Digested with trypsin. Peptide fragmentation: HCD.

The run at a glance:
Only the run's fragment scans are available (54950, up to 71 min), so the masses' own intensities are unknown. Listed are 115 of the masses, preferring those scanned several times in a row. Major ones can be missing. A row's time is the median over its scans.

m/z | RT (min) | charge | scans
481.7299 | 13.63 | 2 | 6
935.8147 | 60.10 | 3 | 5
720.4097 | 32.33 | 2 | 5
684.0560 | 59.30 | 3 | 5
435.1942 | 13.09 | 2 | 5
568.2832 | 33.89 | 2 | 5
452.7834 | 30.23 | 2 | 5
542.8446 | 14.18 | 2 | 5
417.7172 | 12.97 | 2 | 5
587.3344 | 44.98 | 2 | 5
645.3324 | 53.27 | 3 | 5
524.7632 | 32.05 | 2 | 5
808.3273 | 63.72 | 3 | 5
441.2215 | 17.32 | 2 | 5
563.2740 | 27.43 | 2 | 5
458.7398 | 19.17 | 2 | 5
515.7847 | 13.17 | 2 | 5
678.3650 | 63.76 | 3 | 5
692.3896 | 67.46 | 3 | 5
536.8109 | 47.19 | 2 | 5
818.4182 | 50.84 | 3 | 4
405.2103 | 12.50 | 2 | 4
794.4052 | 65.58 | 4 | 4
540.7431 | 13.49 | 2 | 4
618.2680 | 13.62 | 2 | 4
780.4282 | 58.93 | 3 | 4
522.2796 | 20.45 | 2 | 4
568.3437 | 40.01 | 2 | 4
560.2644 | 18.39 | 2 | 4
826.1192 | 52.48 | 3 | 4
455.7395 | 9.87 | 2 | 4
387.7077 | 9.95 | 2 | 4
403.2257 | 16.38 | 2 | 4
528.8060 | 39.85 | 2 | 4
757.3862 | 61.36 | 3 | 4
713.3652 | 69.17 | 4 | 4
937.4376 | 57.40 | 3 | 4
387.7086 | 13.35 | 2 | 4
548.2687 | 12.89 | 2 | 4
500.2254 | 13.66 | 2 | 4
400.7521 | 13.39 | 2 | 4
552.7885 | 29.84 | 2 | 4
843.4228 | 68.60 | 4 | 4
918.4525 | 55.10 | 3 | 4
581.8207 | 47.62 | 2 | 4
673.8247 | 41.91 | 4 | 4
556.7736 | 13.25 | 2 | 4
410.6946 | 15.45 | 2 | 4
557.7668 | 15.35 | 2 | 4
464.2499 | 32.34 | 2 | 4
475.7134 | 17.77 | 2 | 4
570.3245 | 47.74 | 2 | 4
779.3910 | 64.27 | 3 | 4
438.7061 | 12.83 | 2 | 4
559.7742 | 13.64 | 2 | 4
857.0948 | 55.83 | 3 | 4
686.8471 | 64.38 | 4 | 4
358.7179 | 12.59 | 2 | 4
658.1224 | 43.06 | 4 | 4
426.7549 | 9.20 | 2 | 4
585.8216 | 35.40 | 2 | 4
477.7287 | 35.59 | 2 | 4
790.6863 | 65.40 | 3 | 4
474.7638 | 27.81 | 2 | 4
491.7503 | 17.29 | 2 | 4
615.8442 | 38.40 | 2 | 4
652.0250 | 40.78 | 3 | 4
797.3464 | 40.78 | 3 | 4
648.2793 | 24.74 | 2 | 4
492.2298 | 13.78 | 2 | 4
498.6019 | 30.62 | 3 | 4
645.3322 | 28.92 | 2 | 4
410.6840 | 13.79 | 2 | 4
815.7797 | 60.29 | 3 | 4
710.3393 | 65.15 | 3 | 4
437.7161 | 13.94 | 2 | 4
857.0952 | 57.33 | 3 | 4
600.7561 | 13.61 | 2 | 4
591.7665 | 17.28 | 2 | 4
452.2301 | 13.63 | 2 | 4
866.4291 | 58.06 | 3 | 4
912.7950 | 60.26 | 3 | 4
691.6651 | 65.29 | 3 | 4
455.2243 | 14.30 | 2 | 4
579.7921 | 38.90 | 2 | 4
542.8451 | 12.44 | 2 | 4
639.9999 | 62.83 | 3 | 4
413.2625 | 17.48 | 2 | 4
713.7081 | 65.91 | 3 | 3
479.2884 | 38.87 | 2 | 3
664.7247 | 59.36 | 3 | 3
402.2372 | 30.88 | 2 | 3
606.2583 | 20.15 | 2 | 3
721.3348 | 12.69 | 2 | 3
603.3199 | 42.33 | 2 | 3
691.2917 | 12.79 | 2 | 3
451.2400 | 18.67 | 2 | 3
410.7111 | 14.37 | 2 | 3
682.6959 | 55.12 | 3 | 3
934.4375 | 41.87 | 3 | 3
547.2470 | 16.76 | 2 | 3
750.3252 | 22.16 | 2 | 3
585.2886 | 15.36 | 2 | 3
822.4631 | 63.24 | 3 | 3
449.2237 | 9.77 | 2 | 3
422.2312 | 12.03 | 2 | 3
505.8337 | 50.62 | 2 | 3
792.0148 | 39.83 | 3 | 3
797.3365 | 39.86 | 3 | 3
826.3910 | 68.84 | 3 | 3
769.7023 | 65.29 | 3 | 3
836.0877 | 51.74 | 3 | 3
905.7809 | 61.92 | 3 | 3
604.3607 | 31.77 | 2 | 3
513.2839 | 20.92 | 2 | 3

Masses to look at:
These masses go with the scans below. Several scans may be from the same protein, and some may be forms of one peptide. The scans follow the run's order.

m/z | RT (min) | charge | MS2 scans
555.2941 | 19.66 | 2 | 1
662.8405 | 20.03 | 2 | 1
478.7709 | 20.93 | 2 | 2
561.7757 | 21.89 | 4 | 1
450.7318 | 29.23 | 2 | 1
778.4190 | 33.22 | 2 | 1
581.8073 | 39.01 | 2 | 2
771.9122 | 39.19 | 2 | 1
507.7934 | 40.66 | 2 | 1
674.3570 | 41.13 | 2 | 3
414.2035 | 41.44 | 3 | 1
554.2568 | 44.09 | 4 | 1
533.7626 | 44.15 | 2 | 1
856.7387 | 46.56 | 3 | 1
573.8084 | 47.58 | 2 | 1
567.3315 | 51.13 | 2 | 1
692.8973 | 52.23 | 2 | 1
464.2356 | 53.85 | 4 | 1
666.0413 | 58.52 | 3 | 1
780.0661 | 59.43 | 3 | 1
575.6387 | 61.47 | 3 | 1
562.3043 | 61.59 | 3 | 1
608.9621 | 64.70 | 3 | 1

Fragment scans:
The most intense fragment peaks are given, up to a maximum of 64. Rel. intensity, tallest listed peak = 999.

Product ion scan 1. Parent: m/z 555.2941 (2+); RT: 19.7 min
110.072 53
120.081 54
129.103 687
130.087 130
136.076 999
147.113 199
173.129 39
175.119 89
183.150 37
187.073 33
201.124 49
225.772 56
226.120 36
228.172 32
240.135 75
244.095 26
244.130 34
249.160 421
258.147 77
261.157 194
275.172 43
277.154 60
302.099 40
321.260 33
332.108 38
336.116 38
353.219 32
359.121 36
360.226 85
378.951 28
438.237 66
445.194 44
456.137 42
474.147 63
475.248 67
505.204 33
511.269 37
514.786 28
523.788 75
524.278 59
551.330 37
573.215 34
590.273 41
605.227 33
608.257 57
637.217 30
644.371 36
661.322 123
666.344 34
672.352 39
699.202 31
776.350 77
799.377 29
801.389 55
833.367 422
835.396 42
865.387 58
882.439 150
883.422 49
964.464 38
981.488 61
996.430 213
Peak assignments:
147.113,y1
275.172,y2
438.237,y3
666.344,y5
981.488,y8
228.172,b2
672.352,b6
129.103,y1-H2O
130.087,y1-NH3
258.147,y2-NH3
865.387,y7-NH3
964.464,y8-NH3
332.108,int. TDD
445.194,int. TDDL
136.076,imm Y
Proposed sequence: KVTDDLYQK
ID confidence: very strong

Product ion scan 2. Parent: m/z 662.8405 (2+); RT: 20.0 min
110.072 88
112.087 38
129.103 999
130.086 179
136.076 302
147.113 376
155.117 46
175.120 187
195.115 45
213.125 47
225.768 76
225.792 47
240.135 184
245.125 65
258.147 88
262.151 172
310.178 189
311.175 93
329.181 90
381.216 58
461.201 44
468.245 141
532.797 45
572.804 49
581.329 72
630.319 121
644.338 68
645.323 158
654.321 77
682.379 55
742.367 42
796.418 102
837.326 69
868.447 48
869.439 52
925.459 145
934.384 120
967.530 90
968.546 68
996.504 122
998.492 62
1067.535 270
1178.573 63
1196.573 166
Peak assignments:
147.113,y1
310.178,y2
381.216,y3
468.245,y4
581.329,y5
682.379,y6
796.418,y7
925.459,y8
996.504,y9
1067.535,y10
1196.573,y11
258.147,b2
329.181,b3
1178.573,b11
129.103,y1-H2O
130.086,y1-NH3
240.135,b2-H2O
311.175,b3-H2O
998.492,b10-NH3
654.321,precursor-NH3^2+
136.076,imm Y
Proposed sequence: KEAAENTLSAYK
ID confidence: very strong

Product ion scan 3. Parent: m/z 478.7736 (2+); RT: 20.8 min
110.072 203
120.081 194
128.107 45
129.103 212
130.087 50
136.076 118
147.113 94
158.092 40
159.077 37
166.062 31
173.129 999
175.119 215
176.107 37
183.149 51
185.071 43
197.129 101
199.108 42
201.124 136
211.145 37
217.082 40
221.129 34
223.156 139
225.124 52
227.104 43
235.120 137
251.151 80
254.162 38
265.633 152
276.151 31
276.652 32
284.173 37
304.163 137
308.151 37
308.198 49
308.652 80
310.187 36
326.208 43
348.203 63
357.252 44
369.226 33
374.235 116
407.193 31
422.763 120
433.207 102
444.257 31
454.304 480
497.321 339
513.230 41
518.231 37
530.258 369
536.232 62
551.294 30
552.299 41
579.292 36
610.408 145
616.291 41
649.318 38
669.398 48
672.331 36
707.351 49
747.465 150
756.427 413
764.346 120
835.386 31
Peak assignments:
147.113,y1
357.252,y3
454.304,y4
669.398,y6
756.427,y7
201.124,b2
129.103,y1-H2O
130.087,y1-NH3
173.129,a2
308.198,int. PPI
Proposed sequence: SISSQPPIK
ID confidence: strong
Likely also present: LPHIPRPK, charge 2, m/z 479.30; its peaks: b2 211.145, b3 348.203, y4 497.321, y5 610.408, y6 747.465

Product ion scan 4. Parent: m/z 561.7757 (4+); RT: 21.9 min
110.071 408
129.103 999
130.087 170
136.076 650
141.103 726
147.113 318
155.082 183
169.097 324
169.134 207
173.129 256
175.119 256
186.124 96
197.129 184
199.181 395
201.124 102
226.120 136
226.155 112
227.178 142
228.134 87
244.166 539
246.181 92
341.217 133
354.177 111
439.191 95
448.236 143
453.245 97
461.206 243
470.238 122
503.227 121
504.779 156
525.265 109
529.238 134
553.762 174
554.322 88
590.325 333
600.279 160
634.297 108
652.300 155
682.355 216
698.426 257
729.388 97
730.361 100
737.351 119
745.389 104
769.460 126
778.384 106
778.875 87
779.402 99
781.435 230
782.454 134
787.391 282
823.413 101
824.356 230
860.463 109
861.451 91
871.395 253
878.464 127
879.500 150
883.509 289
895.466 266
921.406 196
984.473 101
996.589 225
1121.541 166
Peak assignments:
147.113,y1
470.238,y4
871.395,y8
984.473,y9
1121.541,y10
787.391,y14^2+
525.265,y14^3+
169.097,b2
600.279,b6
129.103,y1-H2O
130.087,y1-NH3
186.124,y2-H2O
778.384,y14-H2O^2+
778.875,y14-NH3^2+
141.103,a2
354.177,int. PQQ
453.245,int. PQQV
503.227,int. PGYNA
110.071,imm H
136.076,imm Y
Proposed sequence: APPGYNAPQQVHITQGDHEGK
ID confidence: strong

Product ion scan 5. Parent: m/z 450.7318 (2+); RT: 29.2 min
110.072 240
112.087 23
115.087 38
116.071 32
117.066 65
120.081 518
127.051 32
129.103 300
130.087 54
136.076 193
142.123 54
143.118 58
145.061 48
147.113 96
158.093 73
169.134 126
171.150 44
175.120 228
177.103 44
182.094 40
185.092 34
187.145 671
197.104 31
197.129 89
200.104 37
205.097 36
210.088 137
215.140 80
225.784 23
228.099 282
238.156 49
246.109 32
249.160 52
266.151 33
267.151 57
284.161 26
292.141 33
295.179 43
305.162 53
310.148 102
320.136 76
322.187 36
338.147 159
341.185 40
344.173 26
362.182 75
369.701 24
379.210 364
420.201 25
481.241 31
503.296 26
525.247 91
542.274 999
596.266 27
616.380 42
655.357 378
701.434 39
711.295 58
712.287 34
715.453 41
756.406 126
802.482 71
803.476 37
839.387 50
Peak assignments:
175.120,y1
322.187,y2
379.210,y3
542.274,y4
655.357,y5
756.406,y6
145.061,b2
246.109,b3
158.093,y1-NH3
305.162,y2-NH3
362.182,y3-NH3
525.247,y4-NH3
369.701,y6-H2O^2+
127.051,b2-H2O
228.099,b3-H2O
341.185,b4-H2O
117.066,a2
177.103,int. GF-CO
205.097,int. GF
112.087,imm R-NH3
120.081,imm F
136.076,imm Y
Proposed sequence: GSTLYGFR
ID confidence: very strong
Likely also present: TIFFKDDGNYK, charge 3, m/z 449.89; its peaks: y1 147.113, b2 215.140, y4 481.241, y5 596.266, y6 711.295, y7 839.387

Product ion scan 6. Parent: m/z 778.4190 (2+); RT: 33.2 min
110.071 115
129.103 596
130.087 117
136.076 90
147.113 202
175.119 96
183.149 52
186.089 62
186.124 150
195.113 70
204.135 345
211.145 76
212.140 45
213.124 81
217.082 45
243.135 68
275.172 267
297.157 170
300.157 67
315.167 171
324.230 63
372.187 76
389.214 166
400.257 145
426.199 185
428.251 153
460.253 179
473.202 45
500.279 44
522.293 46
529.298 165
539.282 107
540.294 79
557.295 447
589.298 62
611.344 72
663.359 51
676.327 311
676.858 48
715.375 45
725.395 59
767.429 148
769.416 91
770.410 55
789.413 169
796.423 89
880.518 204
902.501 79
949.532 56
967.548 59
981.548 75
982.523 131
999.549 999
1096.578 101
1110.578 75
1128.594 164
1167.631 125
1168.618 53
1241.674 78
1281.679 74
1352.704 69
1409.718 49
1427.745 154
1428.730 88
Peak assignments:
147.113,y1
204.135,y2
275.172,y3
389.214,y4
460.253,y5
589.298,y6
676.327,y7
789.413,y8
902.501,y9
999.549,y10
500.279,y10^2+
1128.594,y11
1241.674,y12
1427.745,y14
186.124,b2
315.167,b3
428.251,b4
557.295,b5
767.429,b7
880.518,b8
967.548,b9
1167.631,b11
1281.679,b12
1352.704,b13
676.858,b13^2+
1409.718,b14
129.103,y1-H2O
130.087,y1-NH3
372.187,y4-NH3
981.548,y10-H2O
982.523,y10-NH3
1110.578,y11-H2O
297.157,b3-H2O
539.282,b5-H2O
949.532,b9-H2O
400.257,a4
529.298,a5
769.416,precursor-H2O^2+
183.149,int. PL-CO
186.089,int. AN
211.145,int. PL
217.082,int. SE
243.135,int. EL
300.157,int. GEL
324.230,int. PLL
611.344,int. PLLSEA
Proposed sequence: KGELEPLLSEANAGK
ID confidence: very strong

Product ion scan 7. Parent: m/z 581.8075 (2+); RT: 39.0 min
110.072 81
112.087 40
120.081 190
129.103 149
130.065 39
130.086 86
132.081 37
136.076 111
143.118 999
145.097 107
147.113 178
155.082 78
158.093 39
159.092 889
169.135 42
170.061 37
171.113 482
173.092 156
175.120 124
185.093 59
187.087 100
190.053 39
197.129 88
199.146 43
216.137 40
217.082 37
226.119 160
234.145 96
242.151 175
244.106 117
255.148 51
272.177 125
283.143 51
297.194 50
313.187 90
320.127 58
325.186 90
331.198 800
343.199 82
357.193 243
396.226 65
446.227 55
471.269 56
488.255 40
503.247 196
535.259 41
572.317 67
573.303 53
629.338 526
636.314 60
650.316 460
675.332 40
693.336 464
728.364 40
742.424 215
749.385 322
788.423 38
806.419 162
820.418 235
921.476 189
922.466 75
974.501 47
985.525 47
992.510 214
Peak assignments:
175.120,y1
636.314,y6
693.336,y7
806.419,y8
171.113,b2
357.193,b3
158.093,y1-NH3
471.269,y5-CH4SO
572.317,y6-CH4SO
629.338,y7-CH4SO
675.332,y7-H2O
742.424,y8-CH4SO
985.525,y10-CH4SO
143.118,a2
112.087,imm R-NH3
159.092,imm W
Proposed sequence: LGWIGTGVM[Oxidation]GR
ID confidence: very strong

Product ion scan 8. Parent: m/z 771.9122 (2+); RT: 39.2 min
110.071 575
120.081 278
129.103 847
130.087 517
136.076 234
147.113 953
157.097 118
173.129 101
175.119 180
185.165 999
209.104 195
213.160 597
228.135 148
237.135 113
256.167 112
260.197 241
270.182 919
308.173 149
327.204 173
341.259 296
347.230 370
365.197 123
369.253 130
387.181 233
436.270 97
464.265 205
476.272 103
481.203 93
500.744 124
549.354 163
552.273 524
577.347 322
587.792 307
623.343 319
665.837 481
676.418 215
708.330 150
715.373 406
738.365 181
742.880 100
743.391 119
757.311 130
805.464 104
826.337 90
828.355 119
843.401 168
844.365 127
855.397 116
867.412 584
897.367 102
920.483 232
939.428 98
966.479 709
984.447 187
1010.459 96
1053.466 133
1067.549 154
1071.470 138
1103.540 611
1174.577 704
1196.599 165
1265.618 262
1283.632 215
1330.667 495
Peak assignments:
147.113,y1
260.197,y2
347.230,y3
476.272,y4
623.343,y5
738.365,y6
867.412,y7
966.479,y8
1103.540,y9
552.273,y9^2+
1174.577,y10
587.792,y10^2+
1330.667,y12
665.837,y12^2+
715.373,y13^2+
213.160,b2
270.182,b3
369.253,b4
577.347,b6
676.418,b7
805.464,b8
920.483,b9
1067.549,b10
1196.599,b11
1283.632,b12
129.103,y1-H2O
130.087,y1-NH3
1265.618,b12-H2O
185.165,a2
549.354,a6
157.097,int. VG
209.104,int. AH
228.135,int. GVA
237.135,int. HV
256.167,int. VGV
308.173,int. VAH
327.204,int. VGVA
365.197,int. GVAH
481.203,int. HVED
110.071,imm H
120.081,imm F
Proposed sequence: IVGVAHVEDFESIK
ID confidence: very strong

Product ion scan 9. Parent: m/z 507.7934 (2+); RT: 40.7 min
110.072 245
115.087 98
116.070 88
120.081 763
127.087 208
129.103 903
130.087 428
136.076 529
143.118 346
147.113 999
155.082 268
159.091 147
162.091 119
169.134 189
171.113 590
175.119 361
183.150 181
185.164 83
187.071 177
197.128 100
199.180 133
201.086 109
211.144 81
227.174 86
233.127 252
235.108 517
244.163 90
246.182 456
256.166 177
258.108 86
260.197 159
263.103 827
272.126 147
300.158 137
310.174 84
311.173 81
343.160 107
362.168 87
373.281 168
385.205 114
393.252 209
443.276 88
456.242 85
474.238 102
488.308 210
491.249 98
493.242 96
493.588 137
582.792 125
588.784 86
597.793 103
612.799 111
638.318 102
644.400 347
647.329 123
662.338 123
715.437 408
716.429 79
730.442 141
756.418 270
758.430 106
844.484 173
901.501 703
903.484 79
Peak assignments:
147.113,y1
260.197,y2
373.281,y3
488.308,y4
644.400,y6
715.437,y7
844.484,y8
901.501,y9
171.113,b2
300.158,b3
129.103,y1-H2O
130.087,y1-NH3
143.118,a2
258.108,int. GEA
272.126,int. GVD
343.160,int. AGVD
Proposed sequence: LGEAGVDLLK
ID confidence: very strong

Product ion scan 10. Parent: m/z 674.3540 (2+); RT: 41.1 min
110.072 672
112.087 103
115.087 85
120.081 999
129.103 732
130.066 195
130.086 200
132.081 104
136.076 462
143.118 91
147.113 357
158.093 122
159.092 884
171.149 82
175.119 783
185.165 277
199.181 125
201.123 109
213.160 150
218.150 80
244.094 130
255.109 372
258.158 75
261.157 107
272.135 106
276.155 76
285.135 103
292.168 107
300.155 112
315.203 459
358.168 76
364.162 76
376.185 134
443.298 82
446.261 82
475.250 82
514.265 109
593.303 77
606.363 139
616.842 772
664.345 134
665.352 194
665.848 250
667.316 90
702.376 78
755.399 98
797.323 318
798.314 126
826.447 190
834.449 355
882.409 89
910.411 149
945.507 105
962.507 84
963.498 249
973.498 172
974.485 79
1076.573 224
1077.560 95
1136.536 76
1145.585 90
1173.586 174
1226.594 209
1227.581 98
Peak assignments:
175.119,y1
593.303,y5
664.345,y6
834.449,y8
963.498,y9
1076.573,y10
616.842,y11^2+
272.135,b2
514.265,b4
755.399,b7
826.447,b8
973.498,b9
1173.586,b11
158.093,y1-NH3
358.168,y3-NH3
255.109,b2-NH3
665.352,precursor-H2O^2+
665.848,precursor-NH3^2+
300.155,int. LEG
112.087,imm R-NH3
120.081,imm F
Proposed sequence: DRLEGLAAFAER
ID confidence: very strong

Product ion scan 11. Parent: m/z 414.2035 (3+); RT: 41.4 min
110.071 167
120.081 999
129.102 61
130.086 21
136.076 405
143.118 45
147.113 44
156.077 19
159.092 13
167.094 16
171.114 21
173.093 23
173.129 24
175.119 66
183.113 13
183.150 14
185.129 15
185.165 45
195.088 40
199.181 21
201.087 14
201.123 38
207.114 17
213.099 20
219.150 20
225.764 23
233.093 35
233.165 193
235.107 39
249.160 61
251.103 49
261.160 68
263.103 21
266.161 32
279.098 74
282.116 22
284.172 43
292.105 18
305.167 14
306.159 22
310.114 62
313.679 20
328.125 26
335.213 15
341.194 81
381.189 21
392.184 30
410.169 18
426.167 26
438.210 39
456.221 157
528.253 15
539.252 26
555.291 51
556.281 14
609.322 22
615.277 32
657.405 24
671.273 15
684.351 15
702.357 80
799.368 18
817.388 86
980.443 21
Peak assignments:
147.113,y1
284.172,y2
341.194,y3
456.221,y4
555.291,y5
702.357,y6
817.388,y7
980.443,y8
261.160,b2
539.252,b4
129.102,y1-H2O
130.086,y1-NH3
266.161,y2-H2O
438.210,y4-H2O
684.351,y6-H2O
799.368,y7-H2O
233.165,a2
167.094,int. GH-CO
195.088,int. GH
235.107,int. DF-CO
251.103,int. YD-CO
263.103,int. DF
279.098,int. YD
310.114,int. DGH
392.184,int. LYD
426.167,int. YDF
110.071,imm H
120.081,imm F
136.076,imm Y
Proposed sequence: FLYDFVDGHK
ID confidence: very strong

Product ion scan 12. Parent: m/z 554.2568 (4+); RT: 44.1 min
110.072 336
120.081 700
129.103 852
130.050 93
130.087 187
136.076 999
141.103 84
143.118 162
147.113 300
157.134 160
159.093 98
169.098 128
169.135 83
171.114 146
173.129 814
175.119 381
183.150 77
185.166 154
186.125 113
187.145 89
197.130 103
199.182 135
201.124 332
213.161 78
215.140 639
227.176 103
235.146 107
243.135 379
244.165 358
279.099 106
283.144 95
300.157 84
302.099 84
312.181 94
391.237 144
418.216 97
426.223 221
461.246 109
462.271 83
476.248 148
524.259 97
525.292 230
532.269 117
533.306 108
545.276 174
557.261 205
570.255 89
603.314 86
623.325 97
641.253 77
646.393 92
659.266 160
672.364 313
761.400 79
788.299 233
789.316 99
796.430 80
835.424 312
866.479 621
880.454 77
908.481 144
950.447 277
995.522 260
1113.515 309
Peak assignments:
175.119,y1
312.181,y2
426.223,y3
525.292,y4
672.364,y5
835.424,y6
418.216,y6^2+
950.447,y7
1113.515,y8
557.261,y8^2+
476.248,y11^3+
186.125,b2
659.266,b7
788.299,b8
169.098,b2-NH3
283.144,b3-H2O
641.253,b7-H2O
302.099,int. DGE
110.072,imm H
120.081,imm F
136.076,imm Y
Proposed sequence: GKDGEGDEITVYDYFVNHR
ID confidence: very strong
Likely also present: IEGYLAAFPK, charge 2, m/z 554.80; its peaks: y1 147.113, b2 243.135, y2 244.165, b3 300.157, y3 391.237, y4 462.271, y6 646.393, y8 866.479, y9 995.522

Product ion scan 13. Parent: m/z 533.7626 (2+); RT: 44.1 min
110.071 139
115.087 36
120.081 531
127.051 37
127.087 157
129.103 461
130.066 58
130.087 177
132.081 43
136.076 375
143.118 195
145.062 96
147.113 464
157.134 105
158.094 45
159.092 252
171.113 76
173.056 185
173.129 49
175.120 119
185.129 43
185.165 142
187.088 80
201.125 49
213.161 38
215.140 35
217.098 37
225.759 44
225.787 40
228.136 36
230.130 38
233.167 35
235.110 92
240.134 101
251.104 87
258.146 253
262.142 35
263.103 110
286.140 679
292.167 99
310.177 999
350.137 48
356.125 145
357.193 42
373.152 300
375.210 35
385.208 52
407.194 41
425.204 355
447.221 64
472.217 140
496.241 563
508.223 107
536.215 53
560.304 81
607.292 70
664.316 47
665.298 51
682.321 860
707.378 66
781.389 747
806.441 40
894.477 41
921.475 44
Peak assignments:
147.113,y1
310.177,y2
425.204,y3
496.241,y4
682.321,y5
781.389,y6
894.477,y7
173.056,b2
286.140,b3
385.208,b4
129.103,y1-H2O
130.087,y1-NH3
292.167,y2-H2O
407.194,y3-H2O
664.316,y5-H2O
665.298,y5-NH3
145.062,a2
258.146,a3
143.118,int. GI-CO
171.113,int. GI
185.165,int. IV-CO
213.161,int. IV
350.137,int. ADY
357.193,int. VWA
373.152,int. WAD
472.217,int. VWAD
536.215,int. WADY
136.076,imm Y
159.092,imm W
Proposed sequence: DGIVWADYK
ID confidence: very strong

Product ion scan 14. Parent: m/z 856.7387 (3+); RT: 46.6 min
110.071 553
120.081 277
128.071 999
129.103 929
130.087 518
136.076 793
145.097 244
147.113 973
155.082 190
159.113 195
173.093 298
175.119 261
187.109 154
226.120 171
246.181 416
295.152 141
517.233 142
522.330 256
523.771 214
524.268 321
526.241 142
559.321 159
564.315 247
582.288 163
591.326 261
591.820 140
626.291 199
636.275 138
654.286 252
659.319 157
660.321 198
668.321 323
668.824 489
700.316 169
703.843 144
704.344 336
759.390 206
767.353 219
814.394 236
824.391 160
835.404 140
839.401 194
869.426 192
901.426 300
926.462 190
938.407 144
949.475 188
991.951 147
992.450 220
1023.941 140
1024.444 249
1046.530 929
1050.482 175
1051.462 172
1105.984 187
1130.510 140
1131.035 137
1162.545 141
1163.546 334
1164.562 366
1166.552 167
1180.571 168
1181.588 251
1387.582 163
Peak assignments:
147.113,y1
246.181,y2
564.315,y5
949.475,y9
187.109,b2
654.286,b11^2+
129.103,y1-H2O
130.087,y1-NH3
159.113,a2
110.071,imm H
120.081,imm F
Proposed sequence: SVEM[Oxidation]HHEALQEALQGDNVGFNVK
ID confidence: very weak

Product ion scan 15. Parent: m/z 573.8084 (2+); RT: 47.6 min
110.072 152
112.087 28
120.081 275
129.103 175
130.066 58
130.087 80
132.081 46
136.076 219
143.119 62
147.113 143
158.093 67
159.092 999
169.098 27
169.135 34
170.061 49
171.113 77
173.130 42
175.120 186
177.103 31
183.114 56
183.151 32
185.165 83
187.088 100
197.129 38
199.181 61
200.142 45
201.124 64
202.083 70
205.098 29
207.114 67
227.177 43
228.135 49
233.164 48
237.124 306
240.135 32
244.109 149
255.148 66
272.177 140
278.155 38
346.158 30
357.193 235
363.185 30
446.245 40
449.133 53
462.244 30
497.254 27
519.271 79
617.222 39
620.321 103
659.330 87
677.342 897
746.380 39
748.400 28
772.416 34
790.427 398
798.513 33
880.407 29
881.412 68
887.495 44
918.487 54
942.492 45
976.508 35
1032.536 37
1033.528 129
Against scan 7, this peptide measures about 16.00 Da lighter. Shared peaks include that scan's b2, b3 and y1. Shifted by that mass: that scan's y6 to 620.321, y7 to 677.342, y8 to 790.427.
Peak assignments:
175.120,y1
363.185,y3
519.271,y5
620.321,y6
677.342,y7
790.427,y8
976.508,y9
1033.528,y10
171.113,b2
357.193,b3
158.093,y1-NH3
346.158,y3-NH3
659.330,y7-H2O
772.416,y8-H2O
143.119,a2
244.109,int. GW
112.087,imm R-NH3
159.092,imm W
Proposed sequence: LGWIGTGVMGR
ID confidence: very strong

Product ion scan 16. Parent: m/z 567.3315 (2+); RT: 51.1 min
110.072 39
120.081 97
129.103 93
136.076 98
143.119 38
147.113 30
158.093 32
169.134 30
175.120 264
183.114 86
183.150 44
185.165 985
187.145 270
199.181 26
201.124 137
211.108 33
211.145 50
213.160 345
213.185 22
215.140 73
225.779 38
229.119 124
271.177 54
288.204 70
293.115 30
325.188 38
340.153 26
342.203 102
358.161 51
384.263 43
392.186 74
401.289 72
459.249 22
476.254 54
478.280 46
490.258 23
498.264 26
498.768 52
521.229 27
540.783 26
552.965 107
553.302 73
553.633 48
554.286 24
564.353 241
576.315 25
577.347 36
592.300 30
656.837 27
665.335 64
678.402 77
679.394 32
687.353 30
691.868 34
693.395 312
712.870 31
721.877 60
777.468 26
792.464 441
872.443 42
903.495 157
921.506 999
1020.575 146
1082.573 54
Peak assignments:
175.120,y1
288.204,y2
401.289,y3
564.353,y4
693.395,y5
792.464,y6
921.506,y7
1020.575,y8
213.160,b2
342.203,b3
158.093,y1-NH3
271.177,y2-NH3
384.263,y3-NH3
903.495,y7-H2O
185.165,a2
201.124,int. VE-CO
211.108,int. VE-H2O
229.119,int. VE
293.115,int. EY
340.153,int. EVE-H2O
358.161,int. EVE
392.186,int. VEY
521.229,int. EVEY
136.076,imm Y
Proposed sequence: LVEVEYLLR
ID confidence: very strong

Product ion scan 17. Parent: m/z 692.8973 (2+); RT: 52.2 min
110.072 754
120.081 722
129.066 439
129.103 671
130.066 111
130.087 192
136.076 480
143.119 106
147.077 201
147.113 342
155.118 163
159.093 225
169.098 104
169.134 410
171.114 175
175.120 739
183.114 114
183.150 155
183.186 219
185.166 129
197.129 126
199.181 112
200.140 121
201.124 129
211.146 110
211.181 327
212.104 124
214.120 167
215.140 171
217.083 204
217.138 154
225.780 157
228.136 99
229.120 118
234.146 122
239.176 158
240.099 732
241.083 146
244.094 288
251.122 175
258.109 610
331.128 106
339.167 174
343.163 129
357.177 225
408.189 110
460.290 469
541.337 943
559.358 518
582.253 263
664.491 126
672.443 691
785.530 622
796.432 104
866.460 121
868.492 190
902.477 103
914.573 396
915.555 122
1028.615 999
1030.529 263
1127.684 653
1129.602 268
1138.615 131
Peak assignments:
175.120,y1
460.290,y4
559.358,y5
672.443,y6
785.530,y7
914.573,y8
1028.615,y9
1127.684,y10
258.109,b2
357.177,b3
240.099,b2-H2O
241.083,b2-NH3
339.167,b3-H2O
582.253,b5-H2O
200.140,int. QV-CO
214.120,int. VN
228.136,int. QV
244.094,int. NE
343.163,int. VNE
Proposed sequence: EQVNELLVSVVR
ID confidence: strong

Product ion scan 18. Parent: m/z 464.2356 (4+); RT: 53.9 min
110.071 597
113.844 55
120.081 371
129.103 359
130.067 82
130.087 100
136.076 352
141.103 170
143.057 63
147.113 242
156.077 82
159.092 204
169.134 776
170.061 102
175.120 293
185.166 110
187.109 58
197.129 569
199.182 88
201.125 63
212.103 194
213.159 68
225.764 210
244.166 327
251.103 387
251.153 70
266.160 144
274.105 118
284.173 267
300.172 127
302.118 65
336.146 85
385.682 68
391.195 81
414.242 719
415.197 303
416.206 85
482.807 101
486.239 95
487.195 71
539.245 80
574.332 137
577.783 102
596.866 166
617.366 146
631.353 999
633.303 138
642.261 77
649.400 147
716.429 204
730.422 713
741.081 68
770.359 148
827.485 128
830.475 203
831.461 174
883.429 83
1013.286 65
Peak assignments:
147.113,y1
284.173,y2
633.303,y5
770.359,y6
385.682,y6^2+
883.429,y7
577.783,y10^2+
300.172,b2
415.197,b3
486.239,b4
129.103,y1-H2O
130.087,y1-NH3
266.160,y2-H2O
274.105,int. TGD
487.195,int. HSFD
110.071,imm H
120.081,imm F
159.092,imm W
Proposed sequence: LWDALTGDVLHSFDHK
ID confidence: very strong

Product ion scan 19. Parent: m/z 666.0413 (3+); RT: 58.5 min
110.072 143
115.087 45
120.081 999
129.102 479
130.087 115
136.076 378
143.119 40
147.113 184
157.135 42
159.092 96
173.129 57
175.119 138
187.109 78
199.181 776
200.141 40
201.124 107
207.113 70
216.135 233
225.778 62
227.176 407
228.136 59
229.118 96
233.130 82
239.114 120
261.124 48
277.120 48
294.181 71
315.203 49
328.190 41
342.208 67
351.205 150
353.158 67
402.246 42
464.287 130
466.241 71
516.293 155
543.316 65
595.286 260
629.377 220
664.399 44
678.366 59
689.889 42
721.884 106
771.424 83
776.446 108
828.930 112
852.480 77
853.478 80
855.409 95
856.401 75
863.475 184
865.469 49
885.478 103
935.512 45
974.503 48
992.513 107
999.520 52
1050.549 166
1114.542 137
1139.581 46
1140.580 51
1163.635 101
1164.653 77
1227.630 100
Peak assignments:
147.113,y1
294.181,y2
351.205,y3
464.287,y4
664.399,y6
852.480,y8
999.520,y9
1114.542,y10
1227.630,y11
678.366,y12^2+
721.884,y13^2+
771.424,y14^2+
828.930,y15^2+
885.478,y16^2+
227.176,b2
129.102,y1-H2O
130.087,y1-NH3
1050.549,y10-CH4SO
1163.635,y11-CH4SO
853.478,y16-CH4SO^2+
199.181,a2
173.129,int. TV-CO
187.109,int. VS
201.124,int. TV
216.135,int. SK
229.118,int. ID
315.203,int. VSK
328.190,int. IDV
120.081,imm F
Proposed sequence: ILIDVSKIDM[Oxidation]STTVLGFK
ID confidence: very strong
Likely also present: THNLEPYFESFINNLR, charge 3, m/z 665.33; its peaks: y1 175.119, b2 239.114, b3 353.158, y3 402.246, b4 466.241, y4 516.293, b5 595.286, y5 629.377, y6 776.446, y7 863.475, y8 992.513, y9 1139.581

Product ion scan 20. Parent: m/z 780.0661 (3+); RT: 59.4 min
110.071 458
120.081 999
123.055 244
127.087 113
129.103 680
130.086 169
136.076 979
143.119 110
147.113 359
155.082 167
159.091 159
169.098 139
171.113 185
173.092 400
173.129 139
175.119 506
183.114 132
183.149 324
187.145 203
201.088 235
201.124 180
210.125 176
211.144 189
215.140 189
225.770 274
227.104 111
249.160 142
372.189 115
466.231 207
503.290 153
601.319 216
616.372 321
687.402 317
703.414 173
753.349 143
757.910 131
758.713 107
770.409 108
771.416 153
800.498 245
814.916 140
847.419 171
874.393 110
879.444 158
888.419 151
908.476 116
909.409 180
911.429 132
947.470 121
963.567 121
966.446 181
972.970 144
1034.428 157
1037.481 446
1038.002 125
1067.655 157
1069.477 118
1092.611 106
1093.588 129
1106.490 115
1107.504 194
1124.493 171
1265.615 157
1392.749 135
Peak assignments:
147.113,y1
503.290,y4
616.372,y5
687.402,y6
800.498,y7
1067.655,y10
972.970,y18^2+
909.409,b7
966.446,b8
1037.481,b9
1124.493,b10
129.103,y1-H2O
130.086,y1-NH3
372.189,y3-H2O
1106.490,b10-H2O
1107.504,b10-NH3
120.081,imm F
Proposed sequence: FFVRDEDGASM[Oxidation]GPLLALLQDK
ID confidence: very strong

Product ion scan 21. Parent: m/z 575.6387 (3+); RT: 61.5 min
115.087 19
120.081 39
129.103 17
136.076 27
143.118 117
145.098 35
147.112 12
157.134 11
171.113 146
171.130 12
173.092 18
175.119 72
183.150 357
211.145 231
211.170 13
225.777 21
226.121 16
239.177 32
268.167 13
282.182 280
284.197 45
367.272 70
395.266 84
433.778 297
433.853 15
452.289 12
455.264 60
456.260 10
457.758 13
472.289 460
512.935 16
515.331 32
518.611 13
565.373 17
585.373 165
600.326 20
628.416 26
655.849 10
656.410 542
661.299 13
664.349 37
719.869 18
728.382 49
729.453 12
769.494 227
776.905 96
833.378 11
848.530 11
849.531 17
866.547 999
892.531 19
Peak assignments:
175.119,y1
515.331,y4
628.416,y5
892.531,y7
600.326,y10^2+
664.349,y11^2+
728.382,y12^2+
776.905,y13^2+
173.092,b2
833.378,b8
719.869,y12-NH3^2+
145.098,a2
136.076,imm Y
Proposed sequence: ATPQQVADYTLNLLR + a sodium ion in place of a proton (+21.982 Da) (site open)
ID confidence: weak

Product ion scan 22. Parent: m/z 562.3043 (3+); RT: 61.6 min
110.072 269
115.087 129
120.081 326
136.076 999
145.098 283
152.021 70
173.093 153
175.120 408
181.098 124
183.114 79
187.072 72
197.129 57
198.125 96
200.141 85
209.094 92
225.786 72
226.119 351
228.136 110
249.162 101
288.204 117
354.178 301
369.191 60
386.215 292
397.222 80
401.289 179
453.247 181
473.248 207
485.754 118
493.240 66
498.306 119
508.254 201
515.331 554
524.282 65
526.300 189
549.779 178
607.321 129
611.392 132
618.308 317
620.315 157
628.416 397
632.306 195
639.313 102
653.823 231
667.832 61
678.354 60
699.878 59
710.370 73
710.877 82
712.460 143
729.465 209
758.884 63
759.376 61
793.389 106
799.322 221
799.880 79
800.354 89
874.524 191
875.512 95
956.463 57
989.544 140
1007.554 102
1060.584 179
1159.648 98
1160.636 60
Peak assignments:
175.120,y1
288.204,y2
401.289,y3
515.331,y4
628.416,y5
729.465,y6
989.544,y8
1060.584,y9
1159.648,y10
173.093,b2
793.389,b8
498.306,y4-NH3
611.392,y5-NH3
874.524,y7-H2O
699.878,y12-NH3^2+
508.254,b5-H2O
607.321,b6-H2O
678.354,b7-H2O
145.098,a2
198.125,int. PQ-CO
200.141,int. QV-CO
226.119,int. PQ
228.136,int. QV
354.178,int. PQQ
453.247,int. PQQV
524.282,int. PQQVA
136.076,imm Y
Proposed sequence: ATPQQVAD[Dehydrated]YTLNLLR
ID confidence: moderate

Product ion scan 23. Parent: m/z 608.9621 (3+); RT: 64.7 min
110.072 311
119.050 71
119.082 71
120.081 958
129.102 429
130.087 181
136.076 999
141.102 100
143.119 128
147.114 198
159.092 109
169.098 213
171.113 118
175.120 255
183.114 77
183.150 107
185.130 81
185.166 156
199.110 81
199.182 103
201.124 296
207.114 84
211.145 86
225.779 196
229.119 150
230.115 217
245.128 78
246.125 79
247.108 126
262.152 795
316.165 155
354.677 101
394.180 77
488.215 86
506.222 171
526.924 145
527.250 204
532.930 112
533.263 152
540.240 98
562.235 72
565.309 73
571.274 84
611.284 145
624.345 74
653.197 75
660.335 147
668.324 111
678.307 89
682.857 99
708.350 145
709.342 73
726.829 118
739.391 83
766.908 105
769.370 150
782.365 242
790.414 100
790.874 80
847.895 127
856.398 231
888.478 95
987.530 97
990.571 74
Peak assignments:
175.120,y1
262.152,y2
506.222,y4
540.240,y9^2+
678.307,y11^2+
532.930,y13^3+
856.398,y14^2+
229.119,b2
245.128,y2-NH3
488.215,y4-H2O
201.124,a2
136.076,imm Y
533.263,y13^3+ isotope
Proposed sequence: LDQLIYIPLPDEDSR with a calcium ion in place of two protons (+37.947 Da) (unlocalised)
ID confidence: strong

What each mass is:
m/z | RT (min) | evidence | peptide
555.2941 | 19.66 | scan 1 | KVTDDLYQK
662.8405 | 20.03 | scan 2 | KEAAENTLSAYK
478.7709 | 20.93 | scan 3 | SISSQPPIK
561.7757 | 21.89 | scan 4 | APPGYNAPQQVHITQGDHEGK
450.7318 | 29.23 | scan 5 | GSTLYGFR
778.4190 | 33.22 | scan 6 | KGELEPLLSEANAGK
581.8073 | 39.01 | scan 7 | LGWIGTGVM[Oxidation]GR
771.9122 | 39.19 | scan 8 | IVGVAHVEDFESIK
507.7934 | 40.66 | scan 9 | LGEAGVDLLK
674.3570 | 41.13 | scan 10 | DRLEGLAAFAER
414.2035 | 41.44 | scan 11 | FLYDFVDGHK
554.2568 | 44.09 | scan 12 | GKDGEGDEITVYDYFVNHR
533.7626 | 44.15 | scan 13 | DGIVWADYK
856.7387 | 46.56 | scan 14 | SVEM[Oxidation]HHEALQEALQGDNVGFNVK (only a guess)
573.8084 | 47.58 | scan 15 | LGWIGTGVMGR
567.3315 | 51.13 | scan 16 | LVEVEYLLR
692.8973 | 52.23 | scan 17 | EQVNELLVSVVR
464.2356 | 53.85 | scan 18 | LWDALTGDVLHSFDHK
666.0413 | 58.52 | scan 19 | ILIDVSKIDM[Oxidation]STTVLGFK
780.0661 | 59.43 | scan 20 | FFVRDEDGASM[Oxidation]GPLLALLQDK
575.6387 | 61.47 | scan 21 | ATPQQVADYTLNLLR with a sodium ion in place of a proton (+21.982 Da); the site is not settled (only a guess)
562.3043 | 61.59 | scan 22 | ATPQQVAD[Dehydrated]YTLNLLR (uncertain)
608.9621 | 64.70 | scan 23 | LDQLIYIPLPDEDSR with a calcium ion in place of two protons (+37.947 Da) (unlocalised)